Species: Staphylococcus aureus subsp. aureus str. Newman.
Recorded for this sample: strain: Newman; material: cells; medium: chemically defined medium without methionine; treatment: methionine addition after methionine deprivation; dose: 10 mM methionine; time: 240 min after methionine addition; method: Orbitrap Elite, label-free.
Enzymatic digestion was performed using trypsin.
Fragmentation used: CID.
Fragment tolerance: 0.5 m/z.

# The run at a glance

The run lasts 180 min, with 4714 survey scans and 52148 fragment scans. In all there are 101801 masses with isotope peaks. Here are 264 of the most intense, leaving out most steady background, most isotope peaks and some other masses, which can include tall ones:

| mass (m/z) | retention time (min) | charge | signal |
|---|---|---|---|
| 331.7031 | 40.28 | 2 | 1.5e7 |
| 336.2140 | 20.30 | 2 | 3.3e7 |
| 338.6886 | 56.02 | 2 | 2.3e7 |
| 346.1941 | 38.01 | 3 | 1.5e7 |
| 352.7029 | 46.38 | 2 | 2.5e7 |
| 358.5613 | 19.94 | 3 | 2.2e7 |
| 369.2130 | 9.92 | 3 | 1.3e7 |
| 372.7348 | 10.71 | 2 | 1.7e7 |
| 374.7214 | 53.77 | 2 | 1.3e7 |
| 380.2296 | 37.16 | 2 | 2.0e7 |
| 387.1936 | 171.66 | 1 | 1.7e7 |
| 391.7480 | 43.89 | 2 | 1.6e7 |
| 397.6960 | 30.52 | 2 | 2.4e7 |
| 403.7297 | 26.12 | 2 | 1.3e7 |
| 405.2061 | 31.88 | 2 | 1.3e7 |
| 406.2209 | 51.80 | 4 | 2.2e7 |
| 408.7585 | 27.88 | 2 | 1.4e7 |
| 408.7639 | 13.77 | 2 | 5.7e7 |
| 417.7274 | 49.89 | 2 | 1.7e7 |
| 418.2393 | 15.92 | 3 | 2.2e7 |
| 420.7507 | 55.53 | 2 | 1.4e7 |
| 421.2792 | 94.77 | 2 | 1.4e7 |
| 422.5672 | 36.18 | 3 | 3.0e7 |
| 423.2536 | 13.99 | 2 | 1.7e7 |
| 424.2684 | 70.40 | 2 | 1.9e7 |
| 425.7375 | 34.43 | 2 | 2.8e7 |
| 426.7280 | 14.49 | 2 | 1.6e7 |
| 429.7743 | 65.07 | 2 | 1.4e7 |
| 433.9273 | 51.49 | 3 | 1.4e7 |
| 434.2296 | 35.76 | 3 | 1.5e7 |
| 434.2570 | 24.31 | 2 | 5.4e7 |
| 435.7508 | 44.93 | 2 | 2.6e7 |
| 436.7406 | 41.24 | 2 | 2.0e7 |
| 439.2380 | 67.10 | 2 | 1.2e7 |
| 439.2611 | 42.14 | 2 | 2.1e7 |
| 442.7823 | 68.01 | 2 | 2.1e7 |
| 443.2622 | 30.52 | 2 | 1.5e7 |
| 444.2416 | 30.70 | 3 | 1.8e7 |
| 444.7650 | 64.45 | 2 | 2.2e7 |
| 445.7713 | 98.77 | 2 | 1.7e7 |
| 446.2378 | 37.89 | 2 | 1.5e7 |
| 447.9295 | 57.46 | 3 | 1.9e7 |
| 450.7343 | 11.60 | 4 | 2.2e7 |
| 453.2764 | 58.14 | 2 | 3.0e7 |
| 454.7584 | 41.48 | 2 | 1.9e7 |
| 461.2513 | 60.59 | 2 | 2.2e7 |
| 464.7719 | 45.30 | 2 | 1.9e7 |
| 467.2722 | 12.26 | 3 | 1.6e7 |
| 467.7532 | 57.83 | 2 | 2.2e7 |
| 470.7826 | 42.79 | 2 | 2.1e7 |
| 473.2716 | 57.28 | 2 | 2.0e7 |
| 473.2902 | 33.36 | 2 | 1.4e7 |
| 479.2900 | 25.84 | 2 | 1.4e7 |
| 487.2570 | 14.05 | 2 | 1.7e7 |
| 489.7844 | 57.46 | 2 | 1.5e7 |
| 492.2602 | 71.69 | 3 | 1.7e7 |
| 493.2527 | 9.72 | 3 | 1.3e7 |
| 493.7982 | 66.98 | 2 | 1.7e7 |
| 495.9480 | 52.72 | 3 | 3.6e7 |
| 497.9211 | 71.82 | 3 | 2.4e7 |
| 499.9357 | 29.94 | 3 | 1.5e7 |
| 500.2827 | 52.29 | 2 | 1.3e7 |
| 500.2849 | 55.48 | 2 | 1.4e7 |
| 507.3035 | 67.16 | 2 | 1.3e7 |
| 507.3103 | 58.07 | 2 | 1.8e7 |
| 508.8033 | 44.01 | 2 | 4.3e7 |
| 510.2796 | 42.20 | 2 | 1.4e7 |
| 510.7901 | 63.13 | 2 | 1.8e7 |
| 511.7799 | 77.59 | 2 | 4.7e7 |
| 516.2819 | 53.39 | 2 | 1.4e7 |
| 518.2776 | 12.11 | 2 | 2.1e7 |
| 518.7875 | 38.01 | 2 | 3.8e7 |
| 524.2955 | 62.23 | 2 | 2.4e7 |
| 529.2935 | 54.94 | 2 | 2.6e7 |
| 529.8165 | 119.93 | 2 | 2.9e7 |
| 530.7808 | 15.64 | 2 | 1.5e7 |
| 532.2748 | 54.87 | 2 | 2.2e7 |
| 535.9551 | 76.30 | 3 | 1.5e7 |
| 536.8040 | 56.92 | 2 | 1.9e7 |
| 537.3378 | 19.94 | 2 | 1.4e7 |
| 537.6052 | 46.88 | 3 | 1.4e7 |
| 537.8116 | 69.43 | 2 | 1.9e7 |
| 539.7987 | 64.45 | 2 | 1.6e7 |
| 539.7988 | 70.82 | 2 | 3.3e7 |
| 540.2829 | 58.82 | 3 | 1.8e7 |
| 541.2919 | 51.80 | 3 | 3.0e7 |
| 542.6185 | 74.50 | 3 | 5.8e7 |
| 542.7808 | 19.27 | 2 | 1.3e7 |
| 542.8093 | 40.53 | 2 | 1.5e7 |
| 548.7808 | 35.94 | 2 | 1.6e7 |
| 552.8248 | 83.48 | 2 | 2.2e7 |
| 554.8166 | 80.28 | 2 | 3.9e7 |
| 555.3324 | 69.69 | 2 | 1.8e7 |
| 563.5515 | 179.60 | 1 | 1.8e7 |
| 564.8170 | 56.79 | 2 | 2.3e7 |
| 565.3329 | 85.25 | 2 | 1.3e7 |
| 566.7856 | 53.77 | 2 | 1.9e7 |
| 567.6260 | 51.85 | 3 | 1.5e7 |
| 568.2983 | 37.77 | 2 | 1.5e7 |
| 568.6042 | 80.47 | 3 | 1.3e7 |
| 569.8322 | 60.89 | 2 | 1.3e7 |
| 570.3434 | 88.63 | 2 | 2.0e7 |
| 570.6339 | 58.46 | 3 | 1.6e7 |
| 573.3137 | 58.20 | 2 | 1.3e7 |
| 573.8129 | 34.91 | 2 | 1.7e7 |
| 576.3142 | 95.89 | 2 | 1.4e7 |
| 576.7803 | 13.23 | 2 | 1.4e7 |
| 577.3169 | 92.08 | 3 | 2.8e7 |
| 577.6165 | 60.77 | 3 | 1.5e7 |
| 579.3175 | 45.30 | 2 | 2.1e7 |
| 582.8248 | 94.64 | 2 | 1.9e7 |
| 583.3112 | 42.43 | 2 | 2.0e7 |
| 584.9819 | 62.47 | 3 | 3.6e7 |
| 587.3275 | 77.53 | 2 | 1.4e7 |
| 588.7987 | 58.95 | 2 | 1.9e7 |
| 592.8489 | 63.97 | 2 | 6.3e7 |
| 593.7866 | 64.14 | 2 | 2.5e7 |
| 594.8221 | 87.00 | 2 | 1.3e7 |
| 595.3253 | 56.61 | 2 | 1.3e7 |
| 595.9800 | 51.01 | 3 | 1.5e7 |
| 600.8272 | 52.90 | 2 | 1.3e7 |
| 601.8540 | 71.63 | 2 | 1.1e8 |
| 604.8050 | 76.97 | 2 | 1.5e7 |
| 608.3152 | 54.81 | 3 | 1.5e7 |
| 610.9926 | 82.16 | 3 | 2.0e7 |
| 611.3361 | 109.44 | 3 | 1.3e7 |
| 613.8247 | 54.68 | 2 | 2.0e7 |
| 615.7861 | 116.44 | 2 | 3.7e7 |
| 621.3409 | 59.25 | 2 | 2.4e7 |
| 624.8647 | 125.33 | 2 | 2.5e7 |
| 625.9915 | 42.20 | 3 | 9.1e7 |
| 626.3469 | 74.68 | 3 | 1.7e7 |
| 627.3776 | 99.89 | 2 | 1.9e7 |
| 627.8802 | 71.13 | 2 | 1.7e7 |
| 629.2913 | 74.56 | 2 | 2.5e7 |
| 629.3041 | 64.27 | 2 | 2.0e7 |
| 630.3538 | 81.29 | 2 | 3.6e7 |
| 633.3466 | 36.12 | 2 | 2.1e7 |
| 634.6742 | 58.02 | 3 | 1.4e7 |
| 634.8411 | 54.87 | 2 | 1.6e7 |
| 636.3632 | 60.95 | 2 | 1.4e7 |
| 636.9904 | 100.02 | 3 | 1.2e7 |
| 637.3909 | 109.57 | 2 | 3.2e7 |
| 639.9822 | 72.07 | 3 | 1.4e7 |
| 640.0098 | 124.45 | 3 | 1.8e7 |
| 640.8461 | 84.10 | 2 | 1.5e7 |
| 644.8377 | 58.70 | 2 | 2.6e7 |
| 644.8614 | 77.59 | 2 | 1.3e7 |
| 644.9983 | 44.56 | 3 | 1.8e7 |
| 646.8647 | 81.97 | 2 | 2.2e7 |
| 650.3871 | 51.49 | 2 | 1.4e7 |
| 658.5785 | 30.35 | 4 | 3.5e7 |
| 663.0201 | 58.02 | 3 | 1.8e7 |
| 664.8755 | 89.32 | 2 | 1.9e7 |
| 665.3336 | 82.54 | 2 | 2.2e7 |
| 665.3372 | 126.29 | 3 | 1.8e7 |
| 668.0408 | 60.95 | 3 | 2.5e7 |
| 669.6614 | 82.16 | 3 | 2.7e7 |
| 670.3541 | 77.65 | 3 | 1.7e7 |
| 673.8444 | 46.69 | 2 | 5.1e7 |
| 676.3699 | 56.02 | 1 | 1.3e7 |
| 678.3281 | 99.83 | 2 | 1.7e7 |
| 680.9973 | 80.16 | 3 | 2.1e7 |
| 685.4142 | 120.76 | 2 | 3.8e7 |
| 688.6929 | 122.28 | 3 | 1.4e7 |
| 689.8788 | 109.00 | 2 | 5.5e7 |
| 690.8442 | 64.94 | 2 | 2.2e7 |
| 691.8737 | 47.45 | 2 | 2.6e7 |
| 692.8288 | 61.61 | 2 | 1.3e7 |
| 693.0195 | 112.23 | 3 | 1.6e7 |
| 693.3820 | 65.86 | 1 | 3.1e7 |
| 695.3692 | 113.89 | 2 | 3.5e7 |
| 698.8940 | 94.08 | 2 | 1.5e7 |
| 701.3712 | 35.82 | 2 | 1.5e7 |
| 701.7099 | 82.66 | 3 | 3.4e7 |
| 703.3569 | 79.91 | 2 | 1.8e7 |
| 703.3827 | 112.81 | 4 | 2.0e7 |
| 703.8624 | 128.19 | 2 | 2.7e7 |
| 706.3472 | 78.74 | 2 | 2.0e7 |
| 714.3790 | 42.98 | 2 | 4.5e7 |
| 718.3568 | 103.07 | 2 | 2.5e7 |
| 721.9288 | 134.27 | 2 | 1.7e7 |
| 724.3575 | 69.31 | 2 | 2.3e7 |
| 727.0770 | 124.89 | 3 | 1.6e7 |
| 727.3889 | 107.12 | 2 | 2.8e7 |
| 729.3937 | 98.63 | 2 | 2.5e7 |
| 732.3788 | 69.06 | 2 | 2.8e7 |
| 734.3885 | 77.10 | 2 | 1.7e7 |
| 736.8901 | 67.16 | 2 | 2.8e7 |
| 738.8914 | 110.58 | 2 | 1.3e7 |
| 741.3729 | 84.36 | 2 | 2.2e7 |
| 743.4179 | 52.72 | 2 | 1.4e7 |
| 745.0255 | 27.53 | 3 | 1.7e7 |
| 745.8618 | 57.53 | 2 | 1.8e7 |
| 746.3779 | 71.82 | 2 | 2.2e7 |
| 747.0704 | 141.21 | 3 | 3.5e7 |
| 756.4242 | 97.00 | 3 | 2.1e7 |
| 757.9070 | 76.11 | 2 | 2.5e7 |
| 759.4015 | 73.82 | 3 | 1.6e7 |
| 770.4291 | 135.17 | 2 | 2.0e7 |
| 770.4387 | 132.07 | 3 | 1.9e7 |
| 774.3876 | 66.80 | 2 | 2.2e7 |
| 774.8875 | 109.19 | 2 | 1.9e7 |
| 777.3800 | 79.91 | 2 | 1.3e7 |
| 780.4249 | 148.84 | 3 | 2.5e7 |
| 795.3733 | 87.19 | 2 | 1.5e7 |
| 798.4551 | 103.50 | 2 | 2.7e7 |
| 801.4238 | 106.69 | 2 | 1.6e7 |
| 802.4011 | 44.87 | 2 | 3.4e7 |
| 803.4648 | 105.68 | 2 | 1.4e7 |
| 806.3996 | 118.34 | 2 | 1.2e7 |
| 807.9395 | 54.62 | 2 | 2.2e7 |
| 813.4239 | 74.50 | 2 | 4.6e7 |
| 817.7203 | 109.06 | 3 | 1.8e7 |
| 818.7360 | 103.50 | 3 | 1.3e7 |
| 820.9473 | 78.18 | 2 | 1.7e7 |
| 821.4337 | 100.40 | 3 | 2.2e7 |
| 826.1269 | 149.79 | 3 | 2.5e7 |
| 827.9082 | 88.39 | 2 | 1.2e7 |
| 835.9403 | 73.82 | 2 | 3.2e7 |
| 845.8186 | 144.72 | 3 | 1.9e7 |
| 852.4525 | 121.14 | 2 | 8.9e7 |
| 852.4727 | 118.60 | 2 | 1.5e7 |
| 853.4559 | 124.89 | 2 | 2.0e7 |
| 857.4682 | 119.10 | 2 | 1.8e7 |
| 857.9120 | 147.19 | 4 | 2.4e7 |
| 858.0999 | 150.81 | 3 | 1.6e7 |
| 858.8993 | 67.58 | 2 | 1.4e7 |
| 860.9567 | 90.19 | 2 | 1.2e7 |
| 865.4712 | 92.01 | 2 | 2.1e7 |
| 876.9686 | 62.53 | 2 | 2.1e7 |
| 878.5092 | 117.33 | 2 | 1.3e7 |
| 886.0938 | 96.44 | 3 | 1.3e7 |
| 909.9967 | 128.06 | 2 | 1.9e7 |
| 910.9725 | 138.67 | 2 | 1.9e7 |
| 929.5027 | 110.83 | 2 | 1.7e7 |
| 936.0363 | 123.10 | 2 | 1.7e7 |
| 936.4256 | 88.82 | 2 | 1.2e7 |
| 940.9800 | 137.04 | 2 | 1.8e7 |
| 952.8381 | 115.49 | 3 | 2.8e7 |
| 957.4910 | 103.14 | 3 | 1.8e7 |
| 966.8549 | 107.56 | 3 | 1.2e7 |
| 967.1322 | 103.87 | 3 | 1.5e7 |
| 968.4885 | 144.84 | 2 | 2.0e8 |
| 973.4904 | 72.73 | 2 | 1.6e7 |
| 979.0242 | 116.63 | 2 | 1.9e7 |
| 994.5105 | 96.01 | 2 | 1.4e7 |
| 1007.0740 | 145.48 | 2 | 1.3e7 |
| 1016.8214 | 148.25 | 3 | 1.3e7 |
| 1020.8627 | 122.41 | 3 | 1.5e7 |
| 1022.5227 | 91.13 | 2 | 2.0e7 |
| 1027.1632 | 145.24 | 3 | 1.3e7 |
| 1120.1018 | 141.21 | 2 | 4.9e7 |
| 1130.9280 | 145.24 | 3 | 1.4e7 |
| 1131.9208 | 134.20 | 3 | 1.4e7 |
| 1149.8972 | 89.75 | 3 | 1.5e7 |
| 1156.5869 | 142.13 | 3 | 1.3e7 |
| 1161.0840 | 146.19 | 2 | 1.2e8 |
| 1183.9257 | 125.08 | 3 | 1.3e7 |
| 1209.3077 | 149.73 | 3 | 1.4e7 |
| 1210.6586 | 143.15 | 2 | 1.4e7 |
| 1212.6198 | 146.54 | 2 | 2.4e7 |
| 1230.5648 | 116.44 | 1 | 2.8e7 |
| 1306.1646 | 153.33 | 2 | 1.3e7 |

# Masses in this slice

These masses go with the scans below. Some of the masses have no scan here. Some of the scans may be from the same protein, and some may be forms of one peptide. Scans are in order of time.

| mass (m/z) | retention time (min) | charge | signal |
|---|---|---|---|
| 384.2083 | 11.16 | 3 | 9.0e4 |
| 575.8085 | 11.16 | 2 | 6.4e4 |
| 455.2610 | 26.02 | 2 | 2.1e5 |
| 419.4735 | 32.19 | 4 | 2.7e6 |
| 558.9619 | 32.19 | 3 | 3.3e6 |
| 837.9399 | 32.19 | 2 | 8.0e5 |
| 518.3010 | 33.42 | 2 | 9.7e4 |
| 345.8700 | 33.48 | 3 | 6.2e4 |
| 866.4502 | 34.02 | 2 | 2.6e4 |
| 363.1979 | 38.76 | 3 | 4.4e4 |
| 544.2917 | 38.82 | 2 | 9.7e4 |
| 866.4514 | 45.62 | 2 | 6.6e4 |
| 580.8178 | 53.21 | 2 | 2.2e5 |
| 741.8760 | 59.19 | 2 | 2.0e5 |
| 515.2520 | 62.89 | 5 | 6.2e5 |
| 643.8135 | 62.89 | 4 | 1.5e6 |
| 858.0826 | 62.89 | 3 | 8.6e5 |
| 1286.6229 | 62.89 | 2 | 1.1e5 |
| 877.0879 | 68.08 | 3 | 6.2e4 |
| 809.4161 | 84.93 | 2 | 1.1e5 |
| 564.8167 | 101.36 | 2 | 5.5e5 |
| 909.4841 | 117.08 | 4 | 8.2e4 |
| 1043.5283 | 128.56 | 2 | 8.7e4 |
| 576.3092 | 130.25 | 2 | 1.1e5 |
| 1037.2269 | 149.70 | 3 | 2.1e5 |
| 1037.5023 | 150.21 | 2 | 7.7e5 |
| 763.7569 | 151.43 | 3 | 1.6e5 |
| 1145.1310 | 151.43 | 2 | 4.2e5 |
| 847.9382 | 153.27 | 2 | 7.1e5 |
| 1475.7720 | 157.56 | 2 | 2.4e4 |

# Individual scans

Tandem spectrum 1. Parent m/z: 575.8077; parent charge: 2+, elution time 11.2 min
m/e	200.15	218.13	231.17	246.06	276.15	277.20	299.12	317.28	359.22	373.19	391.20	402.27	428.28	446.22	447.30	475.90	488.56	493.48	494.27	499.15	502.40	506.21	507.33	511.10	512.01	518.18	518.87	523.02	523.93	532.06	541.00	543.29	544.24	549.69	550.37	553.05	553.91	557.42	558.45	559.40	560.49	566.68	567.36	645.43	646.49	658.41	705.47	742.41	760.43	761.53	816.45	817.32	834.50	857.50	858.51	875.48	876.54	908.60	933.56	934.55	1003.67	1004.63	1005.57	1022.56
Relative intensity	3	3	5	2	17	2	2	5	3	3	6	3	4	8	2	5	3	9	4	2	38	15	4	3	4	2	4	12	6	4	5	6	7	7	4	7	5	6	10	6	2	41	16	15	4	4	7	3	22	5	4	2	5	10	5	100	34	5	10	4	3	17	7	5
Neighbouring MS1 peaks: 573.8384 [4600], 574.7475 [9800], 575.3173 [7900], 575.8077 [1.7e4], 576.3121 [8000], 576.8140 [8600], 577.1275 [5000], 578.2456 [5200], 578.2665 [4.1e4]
Candidate peptides:
#1 FKDDAKEVAK [0.99]
Source protein: Translation initiation factor IF-2 (infB, A6QGG8)
Fragment ions: y2-H2O (200.15), y2 (218.13), b2 (276.15), y3 (317.28), b3-H2O (373.19), b3 (391.20), y4-H2O (428.28), y4 (446.22), y4 13C (447.30), y9-H2O 2+ (493.48), y9 2+ (502.40), b4 (506.21), b4 13C (507.33), y5-NH3 (557.42), parent-H2O 2+ (566.68), y6 (645.43), y6 13C (646.49), b6 (705.47), y7-H2O (742.41), y7 (760.43), y7 13C (761.53), b7-H2O (816.45), b7 (834.50), y8-H2O (857.50), y8 (875.48), y8 13C (876.54), b8 (933.56), b8 13C (934.55), b9 (1004.63), b9 13C (1005.57)

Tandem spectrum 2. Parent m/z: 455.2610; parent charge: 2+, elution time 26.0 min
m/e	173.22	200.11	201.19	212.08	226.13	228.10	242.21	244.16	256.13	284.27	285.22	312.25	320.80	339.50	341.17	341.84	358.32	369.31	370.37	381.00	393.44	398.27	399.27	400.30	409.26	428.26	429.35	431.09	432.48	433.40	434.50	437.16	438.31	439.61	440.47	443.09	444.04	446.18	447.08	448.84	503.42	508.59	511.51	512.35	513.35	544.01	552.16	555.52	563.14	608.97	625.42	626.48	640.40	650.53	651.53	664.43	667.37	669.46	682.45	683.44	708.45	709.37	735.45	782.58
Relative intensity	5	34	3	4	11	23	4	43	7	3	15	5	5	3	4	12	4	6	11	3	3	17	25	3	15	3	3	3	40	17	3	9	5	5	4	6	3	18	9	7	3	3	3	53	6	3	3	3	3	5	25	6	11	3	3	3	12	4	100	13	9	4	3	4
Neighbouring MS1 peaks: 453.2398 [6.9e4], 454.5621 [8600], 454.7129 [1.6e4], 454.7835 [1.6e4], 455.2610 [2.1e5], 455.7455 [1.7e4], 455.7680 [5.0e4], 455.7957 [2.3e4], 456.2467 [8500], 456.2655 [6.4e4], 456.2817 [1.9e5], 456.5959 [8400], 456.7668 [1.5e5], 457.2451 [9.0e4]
Candidate peptides: none found

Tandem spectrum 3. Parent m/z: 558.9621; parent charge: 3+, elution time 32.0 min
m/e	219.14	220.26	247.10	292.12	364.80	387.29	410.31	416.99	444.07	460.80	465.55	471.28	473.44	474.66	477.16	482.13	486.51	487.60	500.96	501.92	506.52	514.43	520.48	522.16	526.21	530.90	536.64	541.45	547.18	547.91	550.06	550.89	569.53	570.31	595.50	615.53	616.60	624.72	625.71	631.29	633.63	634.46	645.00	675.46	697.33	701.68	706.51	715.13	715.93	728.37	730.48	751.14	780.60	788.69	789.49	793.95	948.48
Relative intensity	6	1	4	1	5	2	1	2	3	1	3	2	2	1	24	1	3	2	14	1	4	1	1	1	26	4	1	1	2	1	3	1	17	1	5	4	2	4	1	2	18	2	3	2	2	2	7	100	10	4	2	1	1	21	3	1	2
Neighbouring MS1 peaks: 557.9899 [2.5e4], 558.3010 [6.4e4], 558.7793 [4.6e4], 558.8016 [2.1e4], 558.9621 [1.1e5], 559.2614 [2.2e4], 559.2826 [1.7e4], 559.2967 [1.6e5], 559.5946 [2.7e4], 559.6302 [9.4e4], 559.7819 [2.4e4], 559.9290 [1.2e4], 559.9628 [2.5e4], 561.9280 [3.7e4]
Candidate peptides:
#1 VFYQHNRDEVIVR [0.99]
Source protein: DNA-directed RNA polymerase subunit epsilon (rpoY, Q931U1)
Fragment ions: a2 (219.14), b2 (247.10), y7 2+ (444.07), b7 2+ (473.44), y11 3+ (477.16), y4 (486.51), y8 2+ (500.96), y12 3+ (526.21), b8 2+ (530.90), y9 2+ (569.53), b9 2+ (595.50), y5 (615.53), y5 13C (616.60), y10 2+ (633.63), b10 2+ (645.00), b11 2+ (701.68), y11 2+ (715.13), y6 (730.48), y12 2+ (788.69)

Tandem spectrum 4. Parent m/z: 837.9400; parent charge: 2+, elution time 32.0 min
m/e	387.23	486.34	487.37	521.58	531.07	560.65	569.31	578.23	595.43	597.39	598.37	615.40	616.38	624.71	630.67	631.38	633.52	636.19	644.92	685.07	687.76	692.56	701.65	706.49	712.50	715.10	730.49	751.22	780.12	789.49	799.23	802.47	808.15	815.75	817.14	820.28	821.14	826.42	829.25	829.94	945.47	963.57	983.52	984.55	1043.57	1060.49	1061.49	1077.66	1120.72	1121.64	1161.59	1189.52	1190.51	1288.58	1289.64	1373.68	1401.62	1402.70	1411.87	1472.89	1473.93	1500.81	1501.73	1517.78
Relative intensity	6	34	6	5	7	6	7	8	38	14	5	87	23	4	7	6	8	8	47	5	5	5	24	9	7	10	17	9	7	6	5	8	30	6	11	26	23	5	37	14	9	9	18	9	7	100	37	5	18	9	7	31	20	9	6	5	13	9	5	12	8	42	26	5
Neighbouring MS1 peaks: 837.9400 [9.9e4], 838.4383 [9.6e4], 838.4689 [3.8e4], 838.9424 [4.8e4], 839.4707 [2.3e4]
The same neutral mass as scan 3, at another charge and at about the same time. Shared peaks include scan 3's b9 2+, b10 2+, y4, y5, y6, y9 2+, y10 2+ and y11 2+.
Candidate peptides:
#1 VFYQHNRDEVIVR [0.99]
Source protein: DNA-directed RNA polymerase subunit epsilon (rpoY, Q931U1)
Fragment ions: y3 (387.23), y4 (486.34), y4 13C (487.37), y9 2+ (569.31), b9 2+ (595.43), y5-H2O (597.39), y5 (615.40), y5 13C (616.38), y10 2+ (633.52), b10 2+ (644.92), y6-H2O (712.50), y11 2+ (715.10), y6 (730.49), b6 (789.49), parent-H2O 2+ (829.25), b7 (945.47), y8-NH3 (983.52), y8-NH3 13C (984.55), b8-NH3 (1043.57), b8 (1060.49), b8 13C (1061.49), a9 (1161.59), b9 (1189.52), b9 13C (1190.51), b10 (1288.58), b10 13C (1289.64), a11 (1373.68), b11 (1401.62), b11 13C (1402.70), b12 (1500.81), b12 13C (1501.73)

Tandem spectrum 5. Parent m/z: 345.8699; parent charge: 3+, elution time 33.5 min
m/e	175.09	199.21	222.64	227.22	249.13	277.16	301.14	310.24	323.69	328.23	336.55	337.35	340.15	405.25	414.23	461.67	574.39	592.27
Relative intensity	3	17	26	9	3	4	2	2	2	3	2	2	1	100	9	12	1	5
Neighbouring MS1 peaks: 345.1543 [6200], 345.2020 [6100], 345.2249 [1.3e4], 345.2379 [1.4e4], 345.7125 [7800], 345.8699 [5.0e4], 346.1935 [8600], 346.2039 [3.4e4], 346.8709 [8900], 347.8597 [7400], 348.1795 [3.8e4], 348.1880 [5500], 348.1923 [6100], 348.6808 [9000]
Candidate peptides:
#1 LIYSDIRR [0.99]
Source protein: Formamidopyrimidine-DNA glycosylase (NWMN_1582, A0A0H3K8P5)
Fragment ions: y1 (175.09), a2 (199.21), y3 2+ (222.64), b2 (227.22), y6 2+ (405.25), y7 2+ (461.67), b5 (592.27)

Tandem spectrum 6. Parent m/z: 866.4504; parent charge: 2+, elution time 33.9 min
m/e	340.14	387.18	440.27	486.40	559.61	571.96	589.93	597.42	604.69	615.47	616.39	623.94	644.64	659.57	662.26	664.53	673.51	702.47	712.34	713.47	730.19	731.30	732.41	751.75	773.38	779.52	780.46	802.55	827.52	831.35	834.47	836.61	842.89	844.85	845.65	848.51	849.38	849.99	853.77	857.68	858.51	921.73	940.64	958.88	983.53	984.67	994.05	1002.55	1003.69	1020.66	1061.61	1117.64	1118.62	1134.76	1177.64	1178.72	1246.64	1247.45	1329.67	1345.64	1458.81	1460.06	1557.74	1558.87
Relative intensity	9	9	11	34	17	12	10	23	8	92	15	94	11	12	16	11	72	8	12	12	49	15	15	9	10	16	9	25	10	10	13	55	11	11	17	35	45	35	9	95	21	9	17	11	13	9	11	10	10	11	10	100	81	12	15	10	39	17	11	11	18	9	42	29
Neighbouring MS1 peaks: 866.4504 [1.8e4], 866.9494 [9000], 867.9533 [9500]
Compared with scan 4, the neutral mass is about 57.02 Da heavier. The peaks in common include that scan's y4 and y5. Moved by the same mass, divided by the ion's charge: that scan's b7 to 1002.55, b8 to 1117.64, b9 to 1246.64, b9 2+ to 623.94, b10 to 1345.64.
Candidate peptides:
#1 (+57.02)-VFYQHNRDEVIVR [0.55]
#2 VFYQH(+57.02)NRDEVIVR [0.20]
Positional isomers that this scan does not fully resolve.
Source protein: DNA-directed RNA polymerase subunit epsilon (rpoY, Q931U1), if the peptide is right
Fragment ions (first sequence): y4 (486.40), y5-H2O (597.42), y5 (615.47), y5 13C (616.39), b9 2+ (623.94), b10 2+ (673.51), y6-NH3 (713.47), b11 2+ (730.19), b5 (732.41), b12 2+ or y12-H2O 2+ (779.52), parent-H2O 2+ (857.68), b7 (1002.55), b8 (1117.64), b8 13C (1118.62), b9 (1246.64), b9 13C (1247.45), b10 (1345.64), b11 (1458.81), b12 (1557.74)

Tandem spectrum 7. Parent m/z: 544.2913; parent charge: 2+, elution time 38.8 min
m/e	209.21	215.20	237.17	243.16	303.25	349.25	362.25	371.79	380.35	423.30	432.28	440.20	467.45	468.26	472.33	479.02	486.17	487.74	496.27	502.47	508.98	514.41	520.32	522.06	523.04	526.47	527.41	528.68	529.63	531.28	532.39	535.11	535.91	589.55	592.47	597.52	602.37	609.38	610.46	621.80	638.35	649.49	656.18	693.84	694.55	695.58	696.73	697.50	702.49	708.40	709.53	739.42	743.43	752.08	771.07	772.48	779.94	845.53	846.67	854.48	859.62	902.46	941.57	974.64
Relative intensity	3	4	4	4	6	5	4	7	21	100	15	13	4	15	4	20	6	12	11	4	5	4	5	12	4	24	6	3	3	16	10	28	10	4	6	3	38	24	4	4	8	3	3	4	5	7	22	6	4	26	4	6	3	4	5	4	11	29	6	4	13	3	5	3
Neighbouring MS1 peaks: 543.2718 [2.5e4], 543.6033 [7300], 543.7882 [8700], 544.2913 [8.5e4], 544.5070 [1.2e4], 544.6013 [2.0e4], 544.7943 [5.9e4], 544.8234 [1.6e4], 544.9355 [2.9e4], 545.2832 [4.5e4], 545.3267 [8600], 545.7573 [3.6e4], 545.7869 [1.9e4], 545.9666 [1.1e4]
Candidate peptides:
#1 IEHVIFSDK [0.99]
Source protein: Formamidopyrimidine-DNA glycosylase (NWMN_1582, A0A0H3K8P5)
Fragment ions: a2 (215.20), b2 (243.16), y3 (349.25), b3-H2O (362.25), b3 (380.35), y7 2+ (423.30), y8-H2O 2+ (479.02), y8 2+ (487.74), y4 (496.27), b5 (592.47), y5 (609.38), y5 13C (610.46), y6 (708.40), y6 13C (709.53), b6 (739.42), y7 (845.53), y7 13C (846.67), b8 (941.57), y8 (974.64)

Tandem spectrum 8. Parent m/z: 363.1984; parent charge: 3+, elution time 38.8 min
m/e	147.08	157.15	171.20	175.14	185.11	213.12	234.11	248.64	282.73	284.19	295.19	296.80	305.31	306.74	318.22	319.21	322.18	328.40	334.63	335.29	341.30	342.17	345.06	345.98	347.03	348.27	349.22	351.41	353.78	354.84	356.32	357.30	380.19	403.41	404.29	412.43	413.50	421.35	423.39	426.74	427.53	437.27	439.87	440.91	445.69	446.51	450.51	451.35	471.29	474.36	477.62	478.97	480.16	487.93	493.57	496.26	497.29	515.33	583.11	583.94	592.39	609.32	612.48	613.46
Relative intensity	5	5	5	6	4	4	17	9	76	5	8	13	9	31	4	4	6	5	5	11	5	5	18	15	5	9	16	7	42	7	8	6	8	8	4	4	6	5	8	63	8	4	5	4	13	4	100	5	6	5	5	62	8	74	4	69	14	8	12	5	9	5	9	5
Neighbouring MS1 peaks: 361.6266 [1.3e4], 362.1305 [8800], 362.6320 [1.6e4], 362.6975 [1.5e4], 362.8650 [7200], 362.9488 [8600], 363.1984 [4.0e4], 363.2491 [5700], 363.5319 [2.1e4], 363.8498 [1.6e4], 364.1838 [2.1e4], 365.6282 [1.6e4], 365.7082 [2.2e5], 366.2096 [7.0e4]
The same neutral mass as scan 7, in a different charge state and at about the same time. Shared peaks include that scan's b3, b5, y3, y4, y5, y7 2+ and y8 2+.
Candidate peptides:
#1 IEHVIFSDK [0.99]
Source protein: Formamidopyrimidine-DNA glycosylase (NWMN_1582, A0A0H3K8P5)
Fragment ions: y1 (147.08), y4 2+ (248.64), y7 3+ (282.73), y5 2+ (305.31), y3 (349.22), b3 (380.19), y7 2+ (423.39), y8 2+ (487.93), y4 (496.26), y4 13C (497.29), b5 (592.39), y5 (609.32)

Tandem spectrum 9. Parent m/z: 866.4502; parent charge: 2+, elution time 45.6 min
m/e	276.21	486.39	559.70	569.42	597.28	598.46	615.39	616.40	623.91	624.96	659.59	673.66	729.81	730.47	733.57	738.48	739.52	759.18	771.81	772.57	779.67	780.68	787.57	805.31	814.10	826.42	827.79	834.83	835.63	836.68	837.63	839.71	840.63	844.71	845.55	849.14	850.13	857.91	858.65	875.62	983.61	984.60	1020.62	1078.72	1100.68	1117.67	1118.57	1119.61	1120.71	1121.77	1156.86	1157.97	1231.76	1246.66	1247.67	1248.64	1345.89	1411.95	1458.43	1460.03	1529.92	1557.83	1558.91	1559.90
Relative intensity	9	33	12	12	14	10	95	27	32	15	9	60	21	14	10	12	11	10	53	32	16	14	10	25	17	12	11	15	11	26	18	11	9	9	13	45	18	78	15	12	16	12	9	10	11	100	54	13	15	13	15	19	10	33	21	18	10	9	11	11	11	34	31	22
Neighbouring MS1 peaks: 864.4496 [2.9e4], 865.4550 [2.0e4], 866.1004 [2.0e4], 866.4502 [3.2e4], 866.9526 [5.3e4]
Against scan 4, the neutral mass is about 57.02 Da heavier. The peaks in common include scan 4's y4, y5, y6 and y9 2+. Shifted by that mass, divided by the ion's charge: that scan's b8 to 1117.67, b9 to 1246.66, b9 2+ to 623.91, b10 2+ to 673.66, b12 to 1557.83.
Candidate peptides:
#1 (+57.02)-VFYQHNRDEVIVR [0.70]
Source protein: DNA-directed RNA polymerase subunit epsilon (rpoY, Q931U1), if the peptide is right
Fragment ions: a2 (276.21), y4 (486.39), y9 2+ (569.42), y5 (615.39), y5 13C (616.40), b9 2+ (623.91), b10 2+ (673.66), y6 (730.47), b12 2+ or y12-H2O 2+ (779.67), parent-H2O 2+ (857.91), y8-NH3 (983.61), y8-NH3 13C (984.60), b8 (1117.67), b8 13C (1118.57), b9 (1246.66), b12 (1557.83), b12 13C (1558.91)

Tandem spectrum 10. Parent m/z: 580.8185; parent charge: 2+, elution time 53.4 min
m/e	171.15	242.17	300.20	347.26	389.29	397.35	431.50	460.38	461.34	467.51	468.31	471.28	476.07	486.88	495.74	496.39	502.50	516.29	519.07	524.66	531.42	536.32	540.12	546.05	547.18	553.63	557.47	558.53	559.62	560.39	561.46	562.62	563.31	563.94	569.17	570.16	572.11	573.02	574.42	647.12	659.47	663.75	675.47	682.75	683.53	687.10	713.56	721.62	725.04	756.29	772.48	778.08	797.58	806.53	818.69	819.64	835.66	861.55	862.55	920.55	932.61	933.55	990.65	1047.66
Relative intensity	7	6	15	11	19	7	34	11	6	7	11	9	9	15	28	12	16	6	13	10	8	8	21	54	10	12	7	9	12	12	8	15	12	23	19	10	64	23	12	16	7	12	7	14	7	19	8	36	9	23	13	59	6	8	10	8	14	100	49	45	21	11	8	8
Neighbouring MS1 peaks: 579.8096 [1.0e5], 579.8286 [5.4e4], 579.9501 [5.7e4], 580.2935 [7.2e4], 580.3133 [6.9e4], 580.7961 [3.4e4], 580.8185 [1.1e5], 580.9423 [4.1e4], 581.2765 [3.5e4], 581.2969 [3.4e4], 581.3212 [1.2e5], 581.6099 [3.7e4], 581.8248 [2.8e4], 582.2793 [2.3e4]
Candidate peptides:
#1 GIEPYVINQK [0.99]
Source protein: Formamidopyrimidine-DNA glycosylase (NWMN_1582, A0A0H3K8P5)
Fragment ions: b2 (171.15), b3 (300.20), y3 (389.29), b4 (397.35), y7 2+ (431.50), y8 2+ (495.74), y4 (502.50), b5 (560.39), parent-H2O 2+ (572.11), b6 (659.47), b7 (772.48), y7 (861.55), y7 13C (862.55), y8 (990.65)

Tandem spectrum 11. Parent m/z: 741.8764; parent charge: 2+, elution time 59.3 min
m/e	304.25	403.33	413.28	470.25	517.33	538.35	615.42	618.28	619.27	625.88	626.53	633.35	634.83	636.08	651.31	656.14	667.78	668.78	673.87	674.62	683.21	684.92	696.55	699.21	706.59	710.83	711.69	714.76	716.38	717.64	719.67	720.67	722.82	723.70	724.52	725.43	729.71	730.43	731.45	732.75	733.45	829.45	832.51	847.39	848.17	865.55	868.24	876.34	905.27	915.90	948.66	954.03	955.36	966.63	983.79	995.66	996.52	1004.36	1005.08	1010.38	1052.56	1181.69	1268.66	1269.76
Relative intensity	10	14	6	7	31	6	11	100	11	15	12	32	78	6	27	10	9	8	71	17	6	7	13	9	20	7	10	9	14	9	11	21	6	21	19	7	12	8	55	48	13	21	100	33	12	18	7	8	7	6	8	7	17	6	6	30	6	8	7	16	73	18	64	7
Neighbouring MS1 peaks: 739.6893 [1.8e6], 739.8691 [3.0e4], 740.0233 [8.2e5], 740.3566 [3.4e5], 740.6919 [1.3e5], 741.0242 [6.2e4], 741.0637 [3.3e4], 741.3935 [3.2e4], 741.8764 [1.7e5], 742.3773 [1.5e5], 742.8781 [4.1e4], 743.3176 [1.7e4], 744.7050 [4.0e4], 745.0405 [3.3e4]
Candidate peptides:
#1 TLSEGYTITNVER [0.99]
Source protein: Formamidopyrimidine-DNA glycosylase (NWMN_1582, A0A0H3K8P5)
Fragment ions: y2 (304.25), y3 (403.33), b4-H2O (413.28), b5-H2O (470.25), y4 (517.33), y5 (618.28), y5 13C (619.27), y11-H2O 2+ (625.88), b6-H2O (633.35), y11 2+ (634.83), b6 (651.31), y6 (731.45), parent-H2O 2+ (732.75), y7 (832.51), b8-H2O (847.39), b8 (865.55), b9 (966.63), y8 (995.66), y8 13C (996.52), y9 (1052.56), y10 (1181.69), y11 (1268.66), y11 13C (1269.76)

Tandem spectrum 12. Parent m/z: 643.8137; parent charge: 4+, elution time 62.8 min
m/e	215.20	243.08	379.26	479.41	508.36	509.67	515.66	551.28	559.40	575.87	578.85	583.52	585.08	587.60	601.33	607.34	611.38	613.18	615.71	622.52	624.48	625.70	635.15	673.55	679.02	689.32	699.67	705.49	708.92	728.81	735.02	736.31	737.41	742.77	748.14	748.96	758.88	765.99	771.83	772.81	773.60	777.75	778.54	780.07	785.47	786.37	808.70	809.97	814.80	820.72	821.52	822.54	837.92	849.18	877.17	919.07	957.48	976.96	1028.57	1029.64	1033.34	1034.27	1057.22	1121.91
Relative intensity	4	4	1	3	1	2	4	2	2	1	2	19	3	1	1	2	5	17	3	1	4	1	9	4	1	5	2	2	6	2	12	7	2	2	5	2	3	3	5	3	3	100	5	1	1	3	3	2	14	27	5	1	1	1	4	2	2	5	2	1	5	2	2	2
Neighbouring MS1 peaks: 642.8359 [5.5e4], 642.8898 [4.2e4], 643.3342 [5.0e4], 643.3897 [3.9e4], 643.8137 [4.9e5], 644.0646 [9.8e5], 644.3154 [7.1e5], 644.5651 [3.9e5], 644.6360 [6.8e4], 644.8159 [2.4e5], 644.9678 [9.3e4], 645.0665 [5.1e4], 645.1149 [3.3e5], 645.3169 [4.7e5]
Candidate peptides:
#1 LEGAHLDYEKENSEHFNVEIAK [0.99]
Source protein: DNA-directed RNA polymerase subunit epsilon (rpoY, Q931U1)
Fragment ions: a2 (215.20), b2 (243.08), y8 2+ (479.41), y15 3+ (613.18), b11-NH3 2+ or y11-H2O 2+ (635.15), y6 (673.55), y12 2+ (708.92), b13-H2O 2+ or y18 3+ (735.02), b7 (736.31), b7 13C (737.41), y20 3+ (777.75), b14 2+ (808.70), y21-H2O 3+ or y21-NH3 3+ (814.80), y21 3+ or y7 (820.72), b15 2+ (877.17), y15 2+ (919.07), y8 (957.48), y17 2+ (1033.34)

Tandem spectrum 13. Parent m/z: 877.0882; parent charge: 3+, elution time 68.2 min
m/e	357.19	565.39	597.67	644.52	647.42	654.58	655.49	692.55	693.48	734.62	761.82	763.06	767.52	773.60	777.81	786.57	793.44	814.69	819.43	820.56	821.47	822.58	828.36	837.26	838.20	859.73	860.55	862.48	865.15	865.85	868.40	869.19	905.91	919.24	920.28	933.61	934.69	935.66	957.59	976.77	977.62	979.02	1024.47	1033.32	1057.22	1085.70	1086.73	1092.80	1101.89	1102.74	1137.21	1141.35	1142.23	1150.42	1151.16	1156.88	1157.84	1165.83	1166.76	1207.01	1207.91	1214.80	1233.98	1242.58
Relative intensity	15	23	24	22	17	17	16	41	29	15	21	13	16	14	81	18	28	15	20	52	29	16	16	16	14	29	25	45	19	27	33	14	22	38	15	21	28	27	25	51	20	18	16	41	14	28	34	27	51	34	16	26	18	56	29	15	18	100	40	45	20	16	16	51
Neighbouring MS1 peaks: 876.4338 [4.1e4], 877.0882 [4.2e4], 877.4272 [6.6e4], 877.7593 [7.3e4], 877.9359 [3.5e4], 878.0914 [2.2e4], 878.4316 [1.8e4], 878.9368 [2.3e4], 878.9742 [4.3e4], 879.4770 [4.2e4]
Against scan 12, the neutral mass is about 57.02 Da heavier. Recurring here: that scan's y8, y15 2+, y17 2+ and y20 3+. Shifted by that mass, divided by the ion's charge: scan 12's b7 to 793.44, b14 2+ to 837.26.
Candidate peptides:
#1 (+57.02)-LEGAHLDYEKENSEHFNVEIAK [0.60]
#2 LE(+57.02)GAHLDYEKENSEHFNVEIAK [0.10]
Positional isomers that this scan does not fully resolve.
Source protein: DNA-directed RNA polymerase subunit epsilon (rpoY, Q931U1), if the peptide is right
Fragment ions (first sequence): b3 (357.19), b5 (565.39), y11 2+ (644.52), y20 3+ (777.81), b7 (793.44), y7 (820.56), y7 13C (821.47), b14 2+ (837.26), y15 2+ (919.24), y8 (957.59), y16 2+ (976.77), b16 2+ (979.02), y17 2+ (1033.32), b9 or b18 2+ (1085.70), y9 (1086.73), y18 2+ (1101.89), y19 2+ (1137.21), b19-H2O 2+ (1141.35), b19 2+ (1150.42), y20 2+ (1165.83), b20 2+ (1207.01)

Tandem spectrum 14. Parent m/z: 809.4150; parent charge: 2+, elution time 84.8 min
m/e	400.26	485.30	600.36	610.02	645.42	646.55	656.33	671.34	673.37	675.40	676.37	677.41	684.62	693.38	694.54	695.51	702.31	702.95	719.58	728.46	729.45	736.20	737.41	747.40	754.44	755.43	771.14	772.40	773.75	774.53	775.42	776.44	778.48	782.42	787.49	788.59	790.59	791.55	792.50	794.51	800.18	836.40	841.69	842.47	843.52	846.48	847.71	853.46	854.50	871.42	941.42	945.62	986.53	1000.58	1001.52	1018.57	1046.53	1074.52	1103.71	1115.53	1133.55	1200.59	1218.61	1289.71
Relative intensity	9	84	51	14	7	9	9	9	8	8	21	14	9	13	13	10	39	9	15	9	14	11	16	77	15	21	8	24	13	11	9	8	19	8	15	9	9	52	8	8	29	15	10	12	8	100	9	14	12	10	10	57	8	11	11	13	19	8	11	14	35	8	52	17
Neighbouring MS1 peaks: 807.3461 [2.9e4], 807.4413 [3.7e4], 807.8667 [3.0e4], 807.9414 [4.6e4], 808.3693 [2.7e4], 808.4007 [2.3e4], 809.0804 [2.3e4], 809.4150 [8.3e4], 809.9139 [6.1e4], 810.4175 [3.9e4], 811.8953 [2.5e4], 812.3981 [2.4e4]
Candidate peptides:
#1 TLNAN(+0.98)GTVVFDPNVR [0.99]
Source protein: Uncharacterized protein (NWMN_1947, A0A0H3K9I5)
Fragment ions: b4 (400.26), y4 (485.30), y5 (600.36), y11 2+ (610.02), b7-NH3 (656.33), b7 (673.37), y13 2+ (702.31), y6 (747.40), b8-H2O (754.44), b8-NH3 (755.43), b8 (772.40), y7 (846.48), b9-H2O (853.46), b9 (871.42), y8 (945.62), b10-H2O (1000.58), b10 (1018.57), y9 (1046.53), y10 (1103.71), b11-H2O (1115.53), b11 (1133.55), y11-H2O (1200.59), y11 (1218.61), y12 (1289.71)

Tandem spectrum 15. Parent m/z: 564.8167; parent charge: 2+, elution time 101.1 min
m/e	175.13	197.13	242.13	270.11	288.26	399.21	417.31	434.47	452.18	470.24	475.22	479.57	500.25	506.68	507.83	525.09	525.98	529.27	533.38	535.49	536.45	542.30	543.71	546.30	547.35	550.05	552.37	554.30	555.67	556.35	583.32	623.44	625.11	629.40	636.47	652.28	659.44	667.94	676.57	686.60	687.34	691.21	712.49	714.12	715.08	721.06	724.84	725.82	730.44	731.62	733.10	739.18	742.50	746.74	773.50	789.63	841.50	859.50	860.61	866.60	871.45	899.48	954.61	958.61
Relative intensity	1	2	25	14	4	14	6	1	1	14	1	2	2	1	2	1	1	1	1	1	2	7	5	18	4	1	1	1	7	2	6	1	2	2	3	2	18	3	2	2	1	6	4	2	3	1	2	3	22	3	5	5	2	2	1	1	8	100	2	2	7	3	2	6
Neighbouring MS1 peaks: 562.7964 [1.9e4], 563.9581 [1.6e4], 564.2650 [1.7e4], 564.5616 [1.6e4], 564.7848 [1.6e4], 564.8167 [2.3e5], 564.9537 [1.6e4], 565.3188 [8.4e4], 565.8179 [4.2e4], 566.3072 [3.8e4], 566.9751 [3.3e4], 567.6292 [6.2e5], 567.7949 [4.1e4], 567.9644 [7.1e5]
Candidate peptides:
#1 (+57.02)-IVEALEELR [0.90]
Source protein: D-alanyl carrier protein (dltC, A6QFE5)
Fragment ions: a2 (242.13), b2 (270.11), y2 (288.26), b3 (399.21), y3 (417.31), b4 (470.24), y4 (546.30), y4 13C (547.35), b5 (583.32), y5 (659.44), y6 (730.44), y6 13C (731.62), y7 (859.50), y7 13C (860.61), b8 (954.61), y8 (958.61)

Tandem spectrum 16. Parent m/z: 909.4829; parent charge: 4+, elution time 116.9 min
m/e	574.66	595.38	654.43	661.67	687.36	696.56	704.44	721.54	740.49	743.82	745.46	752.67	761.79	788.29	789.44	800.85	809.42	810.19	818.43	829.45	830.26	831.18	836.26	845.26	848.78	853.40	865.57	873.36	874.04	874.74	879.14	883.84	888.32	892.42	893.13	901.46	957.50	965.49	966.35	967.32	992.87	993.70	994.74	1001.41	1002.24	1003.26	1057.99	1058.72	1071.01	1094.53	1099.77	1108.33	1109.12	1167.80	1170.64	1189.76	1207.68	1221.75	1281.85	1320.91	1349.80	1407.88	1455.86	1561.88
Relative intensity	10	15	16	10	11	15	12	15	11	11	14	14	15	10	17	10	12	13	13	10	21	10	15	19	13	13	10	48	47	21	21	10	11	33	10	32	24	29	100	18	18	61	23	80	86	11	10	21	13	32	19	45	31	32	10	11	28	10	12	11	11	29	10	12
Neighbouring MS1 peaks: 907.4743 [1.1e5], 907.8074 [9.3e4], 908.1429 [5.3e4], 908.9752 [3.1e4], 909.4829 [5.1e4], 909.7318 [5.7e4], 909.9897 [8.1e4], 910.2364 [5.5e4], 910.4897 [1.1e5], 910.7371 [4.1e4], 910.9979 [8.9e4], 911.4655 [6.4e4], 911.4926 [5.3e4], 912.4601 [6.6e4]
Candidate peptides:
#1 IIHTAVGAINESDVTLANASNGIIIGFNVRPDSGAK [0.90]
Source protein: Translation initiation factor IF-2 (infB, A6QGG8)
Fragment ions: y13 2+ (687.36), b8-H2O (745.46), y8 (829.45), b17 2+ (853.40), y17 2+ (873.36), b18-H2O 2+ (901.46), y19 2+ (965.49), y20 2+ (1001.41), y21 2+ or y32 3+ (1057.99), y22 2+ (1108.33)

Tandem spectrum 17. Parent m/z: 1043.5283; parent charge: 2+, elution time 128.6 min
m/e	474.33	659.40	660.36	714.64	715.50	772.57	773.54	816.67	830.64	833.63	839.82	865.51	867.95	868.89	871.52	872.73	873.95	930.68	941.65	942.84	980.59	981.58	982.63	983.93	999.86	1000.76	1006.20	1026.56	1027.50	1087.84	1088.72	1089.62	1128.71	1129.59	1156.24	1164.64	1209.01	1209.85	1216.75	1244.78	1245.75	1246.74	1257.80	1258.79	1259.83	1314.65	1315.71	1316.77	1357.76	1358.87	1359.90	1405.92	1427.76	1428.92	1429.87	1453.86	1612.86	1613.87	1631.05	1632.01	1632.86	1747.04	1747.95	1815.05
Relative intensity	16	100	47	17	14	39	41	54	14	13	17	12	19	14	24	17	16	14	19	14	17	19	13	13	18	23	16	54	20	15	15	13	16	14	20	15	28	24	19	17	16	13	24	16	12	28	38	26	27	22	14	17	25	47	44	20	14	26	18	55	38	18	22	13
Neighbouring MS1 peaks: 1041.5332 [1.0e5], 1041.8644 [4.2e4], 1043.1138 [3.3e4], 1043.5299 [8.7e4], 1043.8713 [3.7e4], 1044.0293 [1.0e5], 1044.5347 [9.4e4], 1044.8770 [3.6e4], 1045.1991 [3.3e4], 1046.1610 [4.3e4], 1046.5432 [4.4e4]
Candidate peptides:
#1 (+57.02)-GLLDPEFEEQVIGQAEVR [0.30]
Source protein: Translation initiation factor IF-2 (infB, A6QGG8), if the peptide is right
Fragment ions: y4 (474.33), y6 (659.40), y6 13C (660.36), y7 (772.57), y8 (871.52), y9-H2O (981.58), y9-H2O 13C (982.63), y10 (1128.71), y10 13C (1129.59), y11 (1257.80), y11 13C (1258.79), b11 (1314.65), b12 (1427.76), b14 (1612.86), y14-NH3 (1613.87)

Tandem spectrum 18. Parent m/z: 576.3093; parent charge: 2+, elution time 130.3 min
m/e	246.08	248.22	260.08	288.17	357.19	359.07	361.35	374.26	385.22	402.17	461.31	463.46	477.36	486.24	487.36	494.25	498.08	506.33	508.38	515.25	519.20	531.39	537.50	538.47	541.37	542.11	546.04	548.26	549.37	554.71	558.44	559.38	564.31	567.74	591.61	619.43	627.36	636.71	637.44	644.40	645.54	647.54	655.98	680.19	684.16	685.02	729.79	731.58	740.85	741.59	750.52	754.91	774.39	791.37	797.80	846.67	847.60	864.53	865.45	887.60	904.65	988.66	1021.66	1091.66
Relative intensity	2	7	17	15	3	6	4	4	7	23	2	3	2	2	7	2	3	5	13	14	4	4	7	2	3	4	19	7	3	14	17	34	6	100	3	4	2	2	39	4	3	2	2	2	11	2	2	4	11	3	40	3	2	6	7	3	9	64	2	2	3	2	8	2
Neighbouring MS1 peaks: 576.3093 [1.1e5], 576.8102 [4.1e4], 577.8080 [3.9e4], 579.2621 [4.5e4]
Candidate peptides:
#1 (+26.02)-NFNIEFITK [0.70]
Source protein: DNA-directed RNA polymerase subunit epsilon (rpoY, Q931U1), if the peptide is right
Fragment ions: y2 (248.22), a2 (260.08), b2 (288.17), y3 (361.35), a3 (374.26), b3-NH3 (385.22), b3 (402.17), y8 2+ (506.33), y4 (508.38), b4 (515.25), parent-H2O 2+ (567.74), y5-H2O (619.43), b5-NH3 (627.36), y5 (637.44), b5 (644.40), y6 (750.52), b6-NH3 (774.39), b6 (791.37), y7 (864.53), y7 13C (865.45)

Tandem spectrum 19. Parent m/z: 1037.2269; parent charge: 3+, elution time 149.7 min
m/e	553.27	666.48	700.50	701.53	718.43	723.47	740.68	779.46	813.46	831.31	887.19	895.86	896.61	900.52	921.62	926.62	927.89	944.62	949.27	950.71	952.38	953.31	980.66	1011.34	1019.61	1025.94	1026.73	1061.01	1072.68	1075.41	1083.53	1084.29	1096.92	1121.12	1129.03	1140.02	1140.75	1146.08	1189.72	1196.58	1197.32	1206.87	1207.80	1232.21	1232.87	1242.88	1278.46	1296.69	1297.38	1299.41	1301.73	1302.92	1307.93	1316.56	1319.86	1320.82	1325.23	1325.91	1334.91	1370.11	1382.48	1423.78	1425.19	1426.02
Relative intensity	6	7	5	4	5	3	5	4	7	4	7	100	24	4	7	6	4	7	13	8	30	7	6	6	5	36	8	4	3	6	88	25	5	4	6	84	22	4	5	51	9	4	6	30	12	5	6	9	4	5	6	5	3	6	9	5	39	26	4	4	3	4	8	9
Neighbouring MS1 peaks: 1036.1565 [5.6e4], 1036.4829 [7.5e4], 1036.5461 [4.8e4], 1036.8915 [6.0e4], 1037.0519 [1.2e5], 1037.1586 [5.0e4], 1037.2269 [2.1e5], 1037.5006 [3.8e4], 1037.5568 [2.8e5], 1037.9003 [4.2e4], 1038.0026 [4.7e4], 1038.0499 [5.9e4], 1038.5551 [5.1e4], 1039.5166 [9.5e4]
Candidate peptides:
#1 LFSIGEALIDFIPNVTN(+0.98)ANLKDVQTFTK [0.35]
#2 LFSIGEALIDFIPN(+0.98)VTNANLKDVQTFTK [0.25]
#3 LFSIGEALIDFIPNVTNAN(+0.98)LKDVQTFTK [0.25]
Source protein: Uncharacterized protein (NWMN_1947, A0A0H3K9I5)
Fragment ions (first sequence): b7 (718.43), y6 (723.47), b8-H2O (813.46), y16 2+ (895.86), b9-H2O (926.62), b9 (944.62), y26 3+ or b18-NH3 2+ (950.71), y17 2+ (952.38), y18 2+ (1025.94), b20 2+ (1072.68), y19 2+ (1083.53), y20 2+ (1140.02), y21 2+ (1196.58), y22 2+ (1232.21), y23 2+ (1296.69), b12-H2O (1301.73), b12-H2O 13C (1302.92), b24 2+ (1307.93), b12 (1319.86), b12 13C (1320.82), y24 2+ (1325.23)

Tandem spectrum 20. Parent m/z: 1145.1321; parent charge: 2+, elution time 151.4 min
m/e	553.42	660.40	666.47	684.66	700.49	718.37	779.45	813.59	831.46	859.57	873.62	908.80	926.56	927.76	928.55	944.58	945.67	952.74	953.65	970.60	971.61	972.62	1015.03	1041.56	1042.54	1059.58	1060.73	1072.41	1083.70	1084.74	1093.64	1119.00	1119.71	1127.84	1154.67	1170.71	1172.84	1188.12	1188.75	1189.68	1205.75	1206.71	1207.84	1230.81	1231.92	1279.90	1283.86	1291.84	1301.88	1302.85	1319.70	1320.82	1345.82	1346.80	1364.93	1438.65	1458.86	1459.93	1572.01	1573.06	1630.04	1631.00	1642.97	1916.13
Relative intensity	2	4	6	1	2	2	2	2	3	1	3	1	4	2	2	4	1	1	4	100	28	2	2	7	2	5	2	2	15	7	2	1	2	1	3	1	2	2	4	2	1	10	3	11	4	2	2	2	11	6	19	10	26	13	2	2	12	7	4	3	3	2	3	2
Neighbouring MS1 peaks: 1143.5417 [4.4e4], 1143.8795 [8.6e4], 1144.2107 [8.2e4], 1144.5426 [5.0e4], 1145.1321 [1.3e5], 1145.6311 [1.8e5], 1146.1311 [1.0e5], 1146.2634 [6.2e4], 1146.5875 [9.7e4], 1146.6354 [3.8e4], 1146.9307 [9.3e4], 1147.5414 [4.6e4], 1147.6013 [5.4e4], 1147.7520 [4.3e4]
Candidate peptides:
#1 LFSIGEALIDFIPNVTNANLK [0.99]
Source protein: Uncharacterized protein (NWMN_1947, A0A0H3K9I5)
Fragment ions: y6 (660.40), b8-H2O (813.59), b8 (831.46), y8 (873.62), b9-H2O (926.56), b9 (944.58), b9 13C (945.67), y9-NH3 (953.65), y9 (970.60), b10-H2O (1041.56), b10-H2O 13C (1042.54), b10 (1059.58), b10 13C (1060.73), y10 (1083.70), y10 13C (1084.74), b11-H2O (1188.75), b11 (1206.71), b11 13C (1207.84), y11 (1230.81), y11 13C (1231.92), b12-H2O (1301.88), b12-H2O 13C (1302.85), b12 (1319.70), b12 13C (1320.82), y12 (1345.82), y12 13C (1346.80), y13 (1458.86), y13 13C (1459.93), y14 (1572.01), y14 13C (1573.06), b15 (1630.04), b15 13C (1631.00), y15 (1642.97)

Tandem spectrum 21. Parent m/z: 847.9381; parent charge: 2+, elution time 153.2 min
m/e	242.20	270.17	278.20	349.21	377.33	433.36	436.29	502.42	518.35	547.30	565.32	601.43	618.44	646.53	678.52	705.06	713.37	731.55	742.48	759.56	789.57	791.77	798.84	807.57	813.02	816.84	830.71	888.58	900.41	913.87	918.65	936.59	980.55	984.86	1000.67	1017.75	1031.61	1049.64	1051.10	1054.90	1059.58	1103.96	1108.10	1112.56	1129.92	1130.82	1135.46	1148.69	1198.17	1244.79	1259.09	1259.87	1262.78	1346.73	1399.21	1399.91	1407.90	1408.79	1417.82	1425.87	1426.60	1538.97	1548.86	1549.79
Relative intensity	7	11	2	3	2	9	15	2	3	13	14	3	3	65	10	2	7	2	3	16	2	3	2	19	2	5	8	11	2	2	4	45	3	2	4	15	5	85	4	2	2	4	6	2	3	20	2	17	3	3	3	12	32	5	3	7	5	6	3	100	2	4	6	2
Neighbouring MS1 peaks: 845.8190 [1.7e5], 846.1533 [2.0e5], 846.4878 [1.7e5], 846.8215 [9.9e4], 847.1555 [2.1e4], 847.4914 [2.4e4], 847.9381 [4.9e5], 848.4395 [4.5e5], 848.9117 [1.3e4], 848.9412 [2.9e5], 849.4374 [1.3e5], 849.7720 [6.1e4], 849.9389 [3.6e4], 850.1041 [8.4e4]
Candidate peptides:
#1 (+57.02)-VIYNVIEEIESAMK [0.70]
Source protein: Translation initiation factor IF-2 (infB, A6QGG8), if the peptide is right
Fragment ions: a2 (242.20), b2 (270.17), y2 (278.20), y3 (349.21), b3 (433.36), y4 (436.29), b4 (547.30), y5 (565.32), a5 (618.44), b5 (646.53), y6 (678.52), a6 (731.55), b6-NH3 (742.48), b6 (759.56), y7-H2O (789.57), y7 (807.57), b7 (888.58), y8-H2O (918.65), y8 (936.59), b8-NH3 (1000.67), b8 (1017.75), y9-H2O (1031.61), y9 (1049.64), b9 (1130.82), y10 (1148.69), y11-H2O (1244.79), b10 (1259.87), y11 (1262.78), b11 (1346.73), b12-H2O (1399.91), y12-H2O (1407.90), y12-NH3 (1408.79), b12 (1417.82), y12 (1425.87), y13 (1538.97), b13 (1548.86), b13 13C (1549.79)

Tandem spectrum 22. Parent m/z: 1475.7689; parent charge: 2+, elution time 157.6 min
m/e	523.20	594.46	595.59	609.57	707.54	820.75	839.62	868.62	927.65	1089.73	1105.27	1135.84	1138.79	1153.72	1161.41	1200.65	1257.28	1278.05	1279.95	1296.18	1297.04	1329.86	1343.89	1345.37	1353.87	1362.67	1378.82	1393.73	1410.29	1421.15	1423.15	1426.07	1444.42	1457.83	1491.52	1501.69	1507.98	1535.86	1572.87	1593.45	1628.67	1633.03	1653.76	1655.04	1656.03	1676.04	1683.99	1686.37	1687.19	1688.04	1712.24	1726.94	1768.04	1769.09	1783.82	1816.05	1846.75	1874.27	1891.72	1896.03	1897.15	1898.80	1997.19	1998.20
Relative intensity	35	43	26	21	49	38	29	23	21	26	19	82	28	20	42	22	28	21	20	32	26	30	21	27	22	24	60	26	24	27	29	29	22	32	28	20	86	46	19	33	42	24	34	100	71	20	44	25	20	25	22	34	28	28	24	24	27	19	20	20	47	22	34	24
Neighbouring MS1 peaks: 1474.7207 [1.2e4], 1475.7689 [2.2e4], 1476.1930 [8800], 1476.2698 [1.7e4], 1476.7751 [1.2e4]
Candidate peptides:
#1 ILATDVLN(+0.98)LTQLFENEGEEILAFSNR [0.70]
#2 ILATDVLNLTQ(+0.98)LFENEGEEILAFSNR [0.10]
#3 ILATDVLNLTQLFENEGEEILAFSNR with an M+1 precursor [0.05]
The extra dalton could be deamidation or an isotope peak.
Source protein: Uncharacterized protein (NWMN_1947, A0A0H3K9I5)
Fragment ions (first sequence): y4 (523.20), y5 (594.46), y6 (707.54), y7 (820.75), y10 (1135.84), b12-NH3 (1279.95), y12 (1378.82), b13-H2O (1426.07), y13 (1507.98), b14 (1572.87), y14 (1655.04), y14 13C (1656.03), y15 (1768.04), y15 13C (1769.09), b16 (1816.05), y16 (1896.03), y17 (1997.19), y17 13C (1998.20)

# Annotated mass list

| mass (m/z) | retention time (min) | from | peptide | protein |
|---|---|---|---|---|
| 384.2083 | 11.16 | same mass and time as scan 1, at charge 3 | FKDDAKEVAK | infB |
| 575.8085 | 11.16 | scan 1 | FKDDAKEVAK | infB |
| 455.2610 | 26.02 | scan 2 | unknown | - |
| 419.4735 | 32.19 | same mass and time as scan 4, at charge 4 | VFYQHNRDEVIVR | rpoY |
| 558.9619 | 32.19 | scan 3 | VFYQHNRDEVIVR | rpoY |
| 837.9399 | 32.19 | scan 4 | VFYQHNRDEVIVR | rpoY |
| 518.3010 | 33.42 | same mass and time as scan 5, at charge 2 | LIYSDIRR | Formamidopyrimidine-DNA glycosylase (A0A0H3K8P5) |
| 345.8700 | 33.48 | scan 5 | LIYSDIRR | Formamidopyrimidine-DNA glycosylase (A0A0H3K8P5) |
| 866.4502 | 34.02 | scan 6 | (+57.02)-VFYQHNRDEVIVR (uncertain) | rpoY, if the peptide is right |
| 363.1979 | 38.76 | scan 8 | IEHVIFSDK | Formamidopyrimidine-DNA glycosylase (A0A0H3K8P5) |
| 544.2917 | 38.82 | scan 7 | IEHVIFSDK | Formamidopyrimidine-DNA glycosylase (A0A0H3K8P5) |
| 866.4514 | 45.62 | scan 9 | (+57.02)-VFYQHNRDEVIVR (uncertain) | rpoY, if the peptide is right |
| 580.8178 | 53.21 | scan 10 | GIEPYVINQK | Formamidopyrimidine-DNA glycosylase (A0A0H3K8P5) |
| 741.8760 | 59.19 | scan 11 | TLSEGYTITNVER | Formamidopyrimidine-DNA glycosylase (A0A0H3K8P5) |
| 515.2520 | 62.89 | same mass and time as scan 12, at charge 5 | LEGAHLDYEKENSEHFNVEIAK | rpoY |
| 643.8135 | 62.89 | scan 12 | LEGAHLDYEKENSEHFNVEIAK | rpoY |
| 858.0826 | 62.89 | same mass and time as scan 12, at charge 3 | LEGAHLDYEKENSEHFNVEIAK | rpoY |
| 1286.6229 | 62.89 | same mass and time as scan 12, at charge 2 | LEGAHLDYEKENSEHFNVEIAK | rpoY |
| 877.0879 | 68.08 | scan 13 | (+57.02)-LEGAHLDYEKENSEHFNVEIAK (uncertain) | rpoY, if the peptide is right |
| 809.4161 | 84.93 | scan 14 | TLNAN(+0.98)GTVVFDPNVR | Uncharacterized protein (A0A0H3K9I5) |
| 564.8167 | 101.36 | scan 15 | (+57.02)-IVEALEELR | dltC |
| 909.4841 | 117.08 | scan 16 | IIHTAVGAINESDVTLANASNGIIIGFNVRPDSGAK | infB |
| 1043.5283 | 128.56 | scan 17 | (+57.02)-GLLDPEFEEQVIGQAEVR (only a guess) | infB, if the peptide is right |
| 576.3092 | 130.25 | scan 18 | (+26.02)-NFNIEFITK (uncertain) | rpoY, if the peptide is right |
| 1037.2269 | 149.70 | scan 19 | LFSIGEALIDFIPNVTN(+0.98)ANLKDVQTFTK (uncertain) | Uncharacterized protein (A0A0H3K9I5) |
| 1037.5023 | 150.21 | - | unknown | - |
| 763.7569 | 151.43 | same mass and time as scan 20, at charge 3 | LFSIGEALIDFIPNVTNANLK | Uncharacterized protein (A0A0H3K9I5) |
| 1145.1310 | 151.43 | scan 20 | LFSIGEALIDFIPNVTNANLK | Uncharacterized protein (A0A0H3K9I5) |
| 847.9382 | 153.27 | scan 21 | (+57.02)-VIYNVIEEIESAMK (uncertain) | infB, if the peptide is right |
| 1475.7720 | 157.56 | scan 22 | ILATDVLN(+0.98)LTQLFENEGEEILAFSNR (uncertain) | Uncharacterized protein (A0A0H3K9I5) |

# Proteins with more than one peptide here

- Scans 1 and 16: 2 peptides of Translation initiation factor IF-2 (infB, A6QGG8). These scans cover residues 538-573 and 666-675 of its 705 residues. Scans 17 and 21 may belong here too.
- Scans 3, 4 and 12: 2 peptides of DNA-directed RNA polymerase subunit epsilon (rpoY, Q931U1). These scans cover residues 6-18 and 51-72 of its 72 residues. Scans 6, 9, 13 and 18 may belong here too.
- Scans 5, 7, 8, 10 and 11: 4 peptides of Formamidopyrimidine-DNA glycosylase (NWMN_1582, A0A0H3K8P5). These scans cover residues 13-31, 54-66 and 124-131 of its 290 residues.
- Scans 14, 19, 20 and 22: 4 peptides of Uncharacterized protein (NWMN_1947, A0A0H3K9I5). These scans cover residues 4-31, 154-168 and 269-294 of its 319 residues.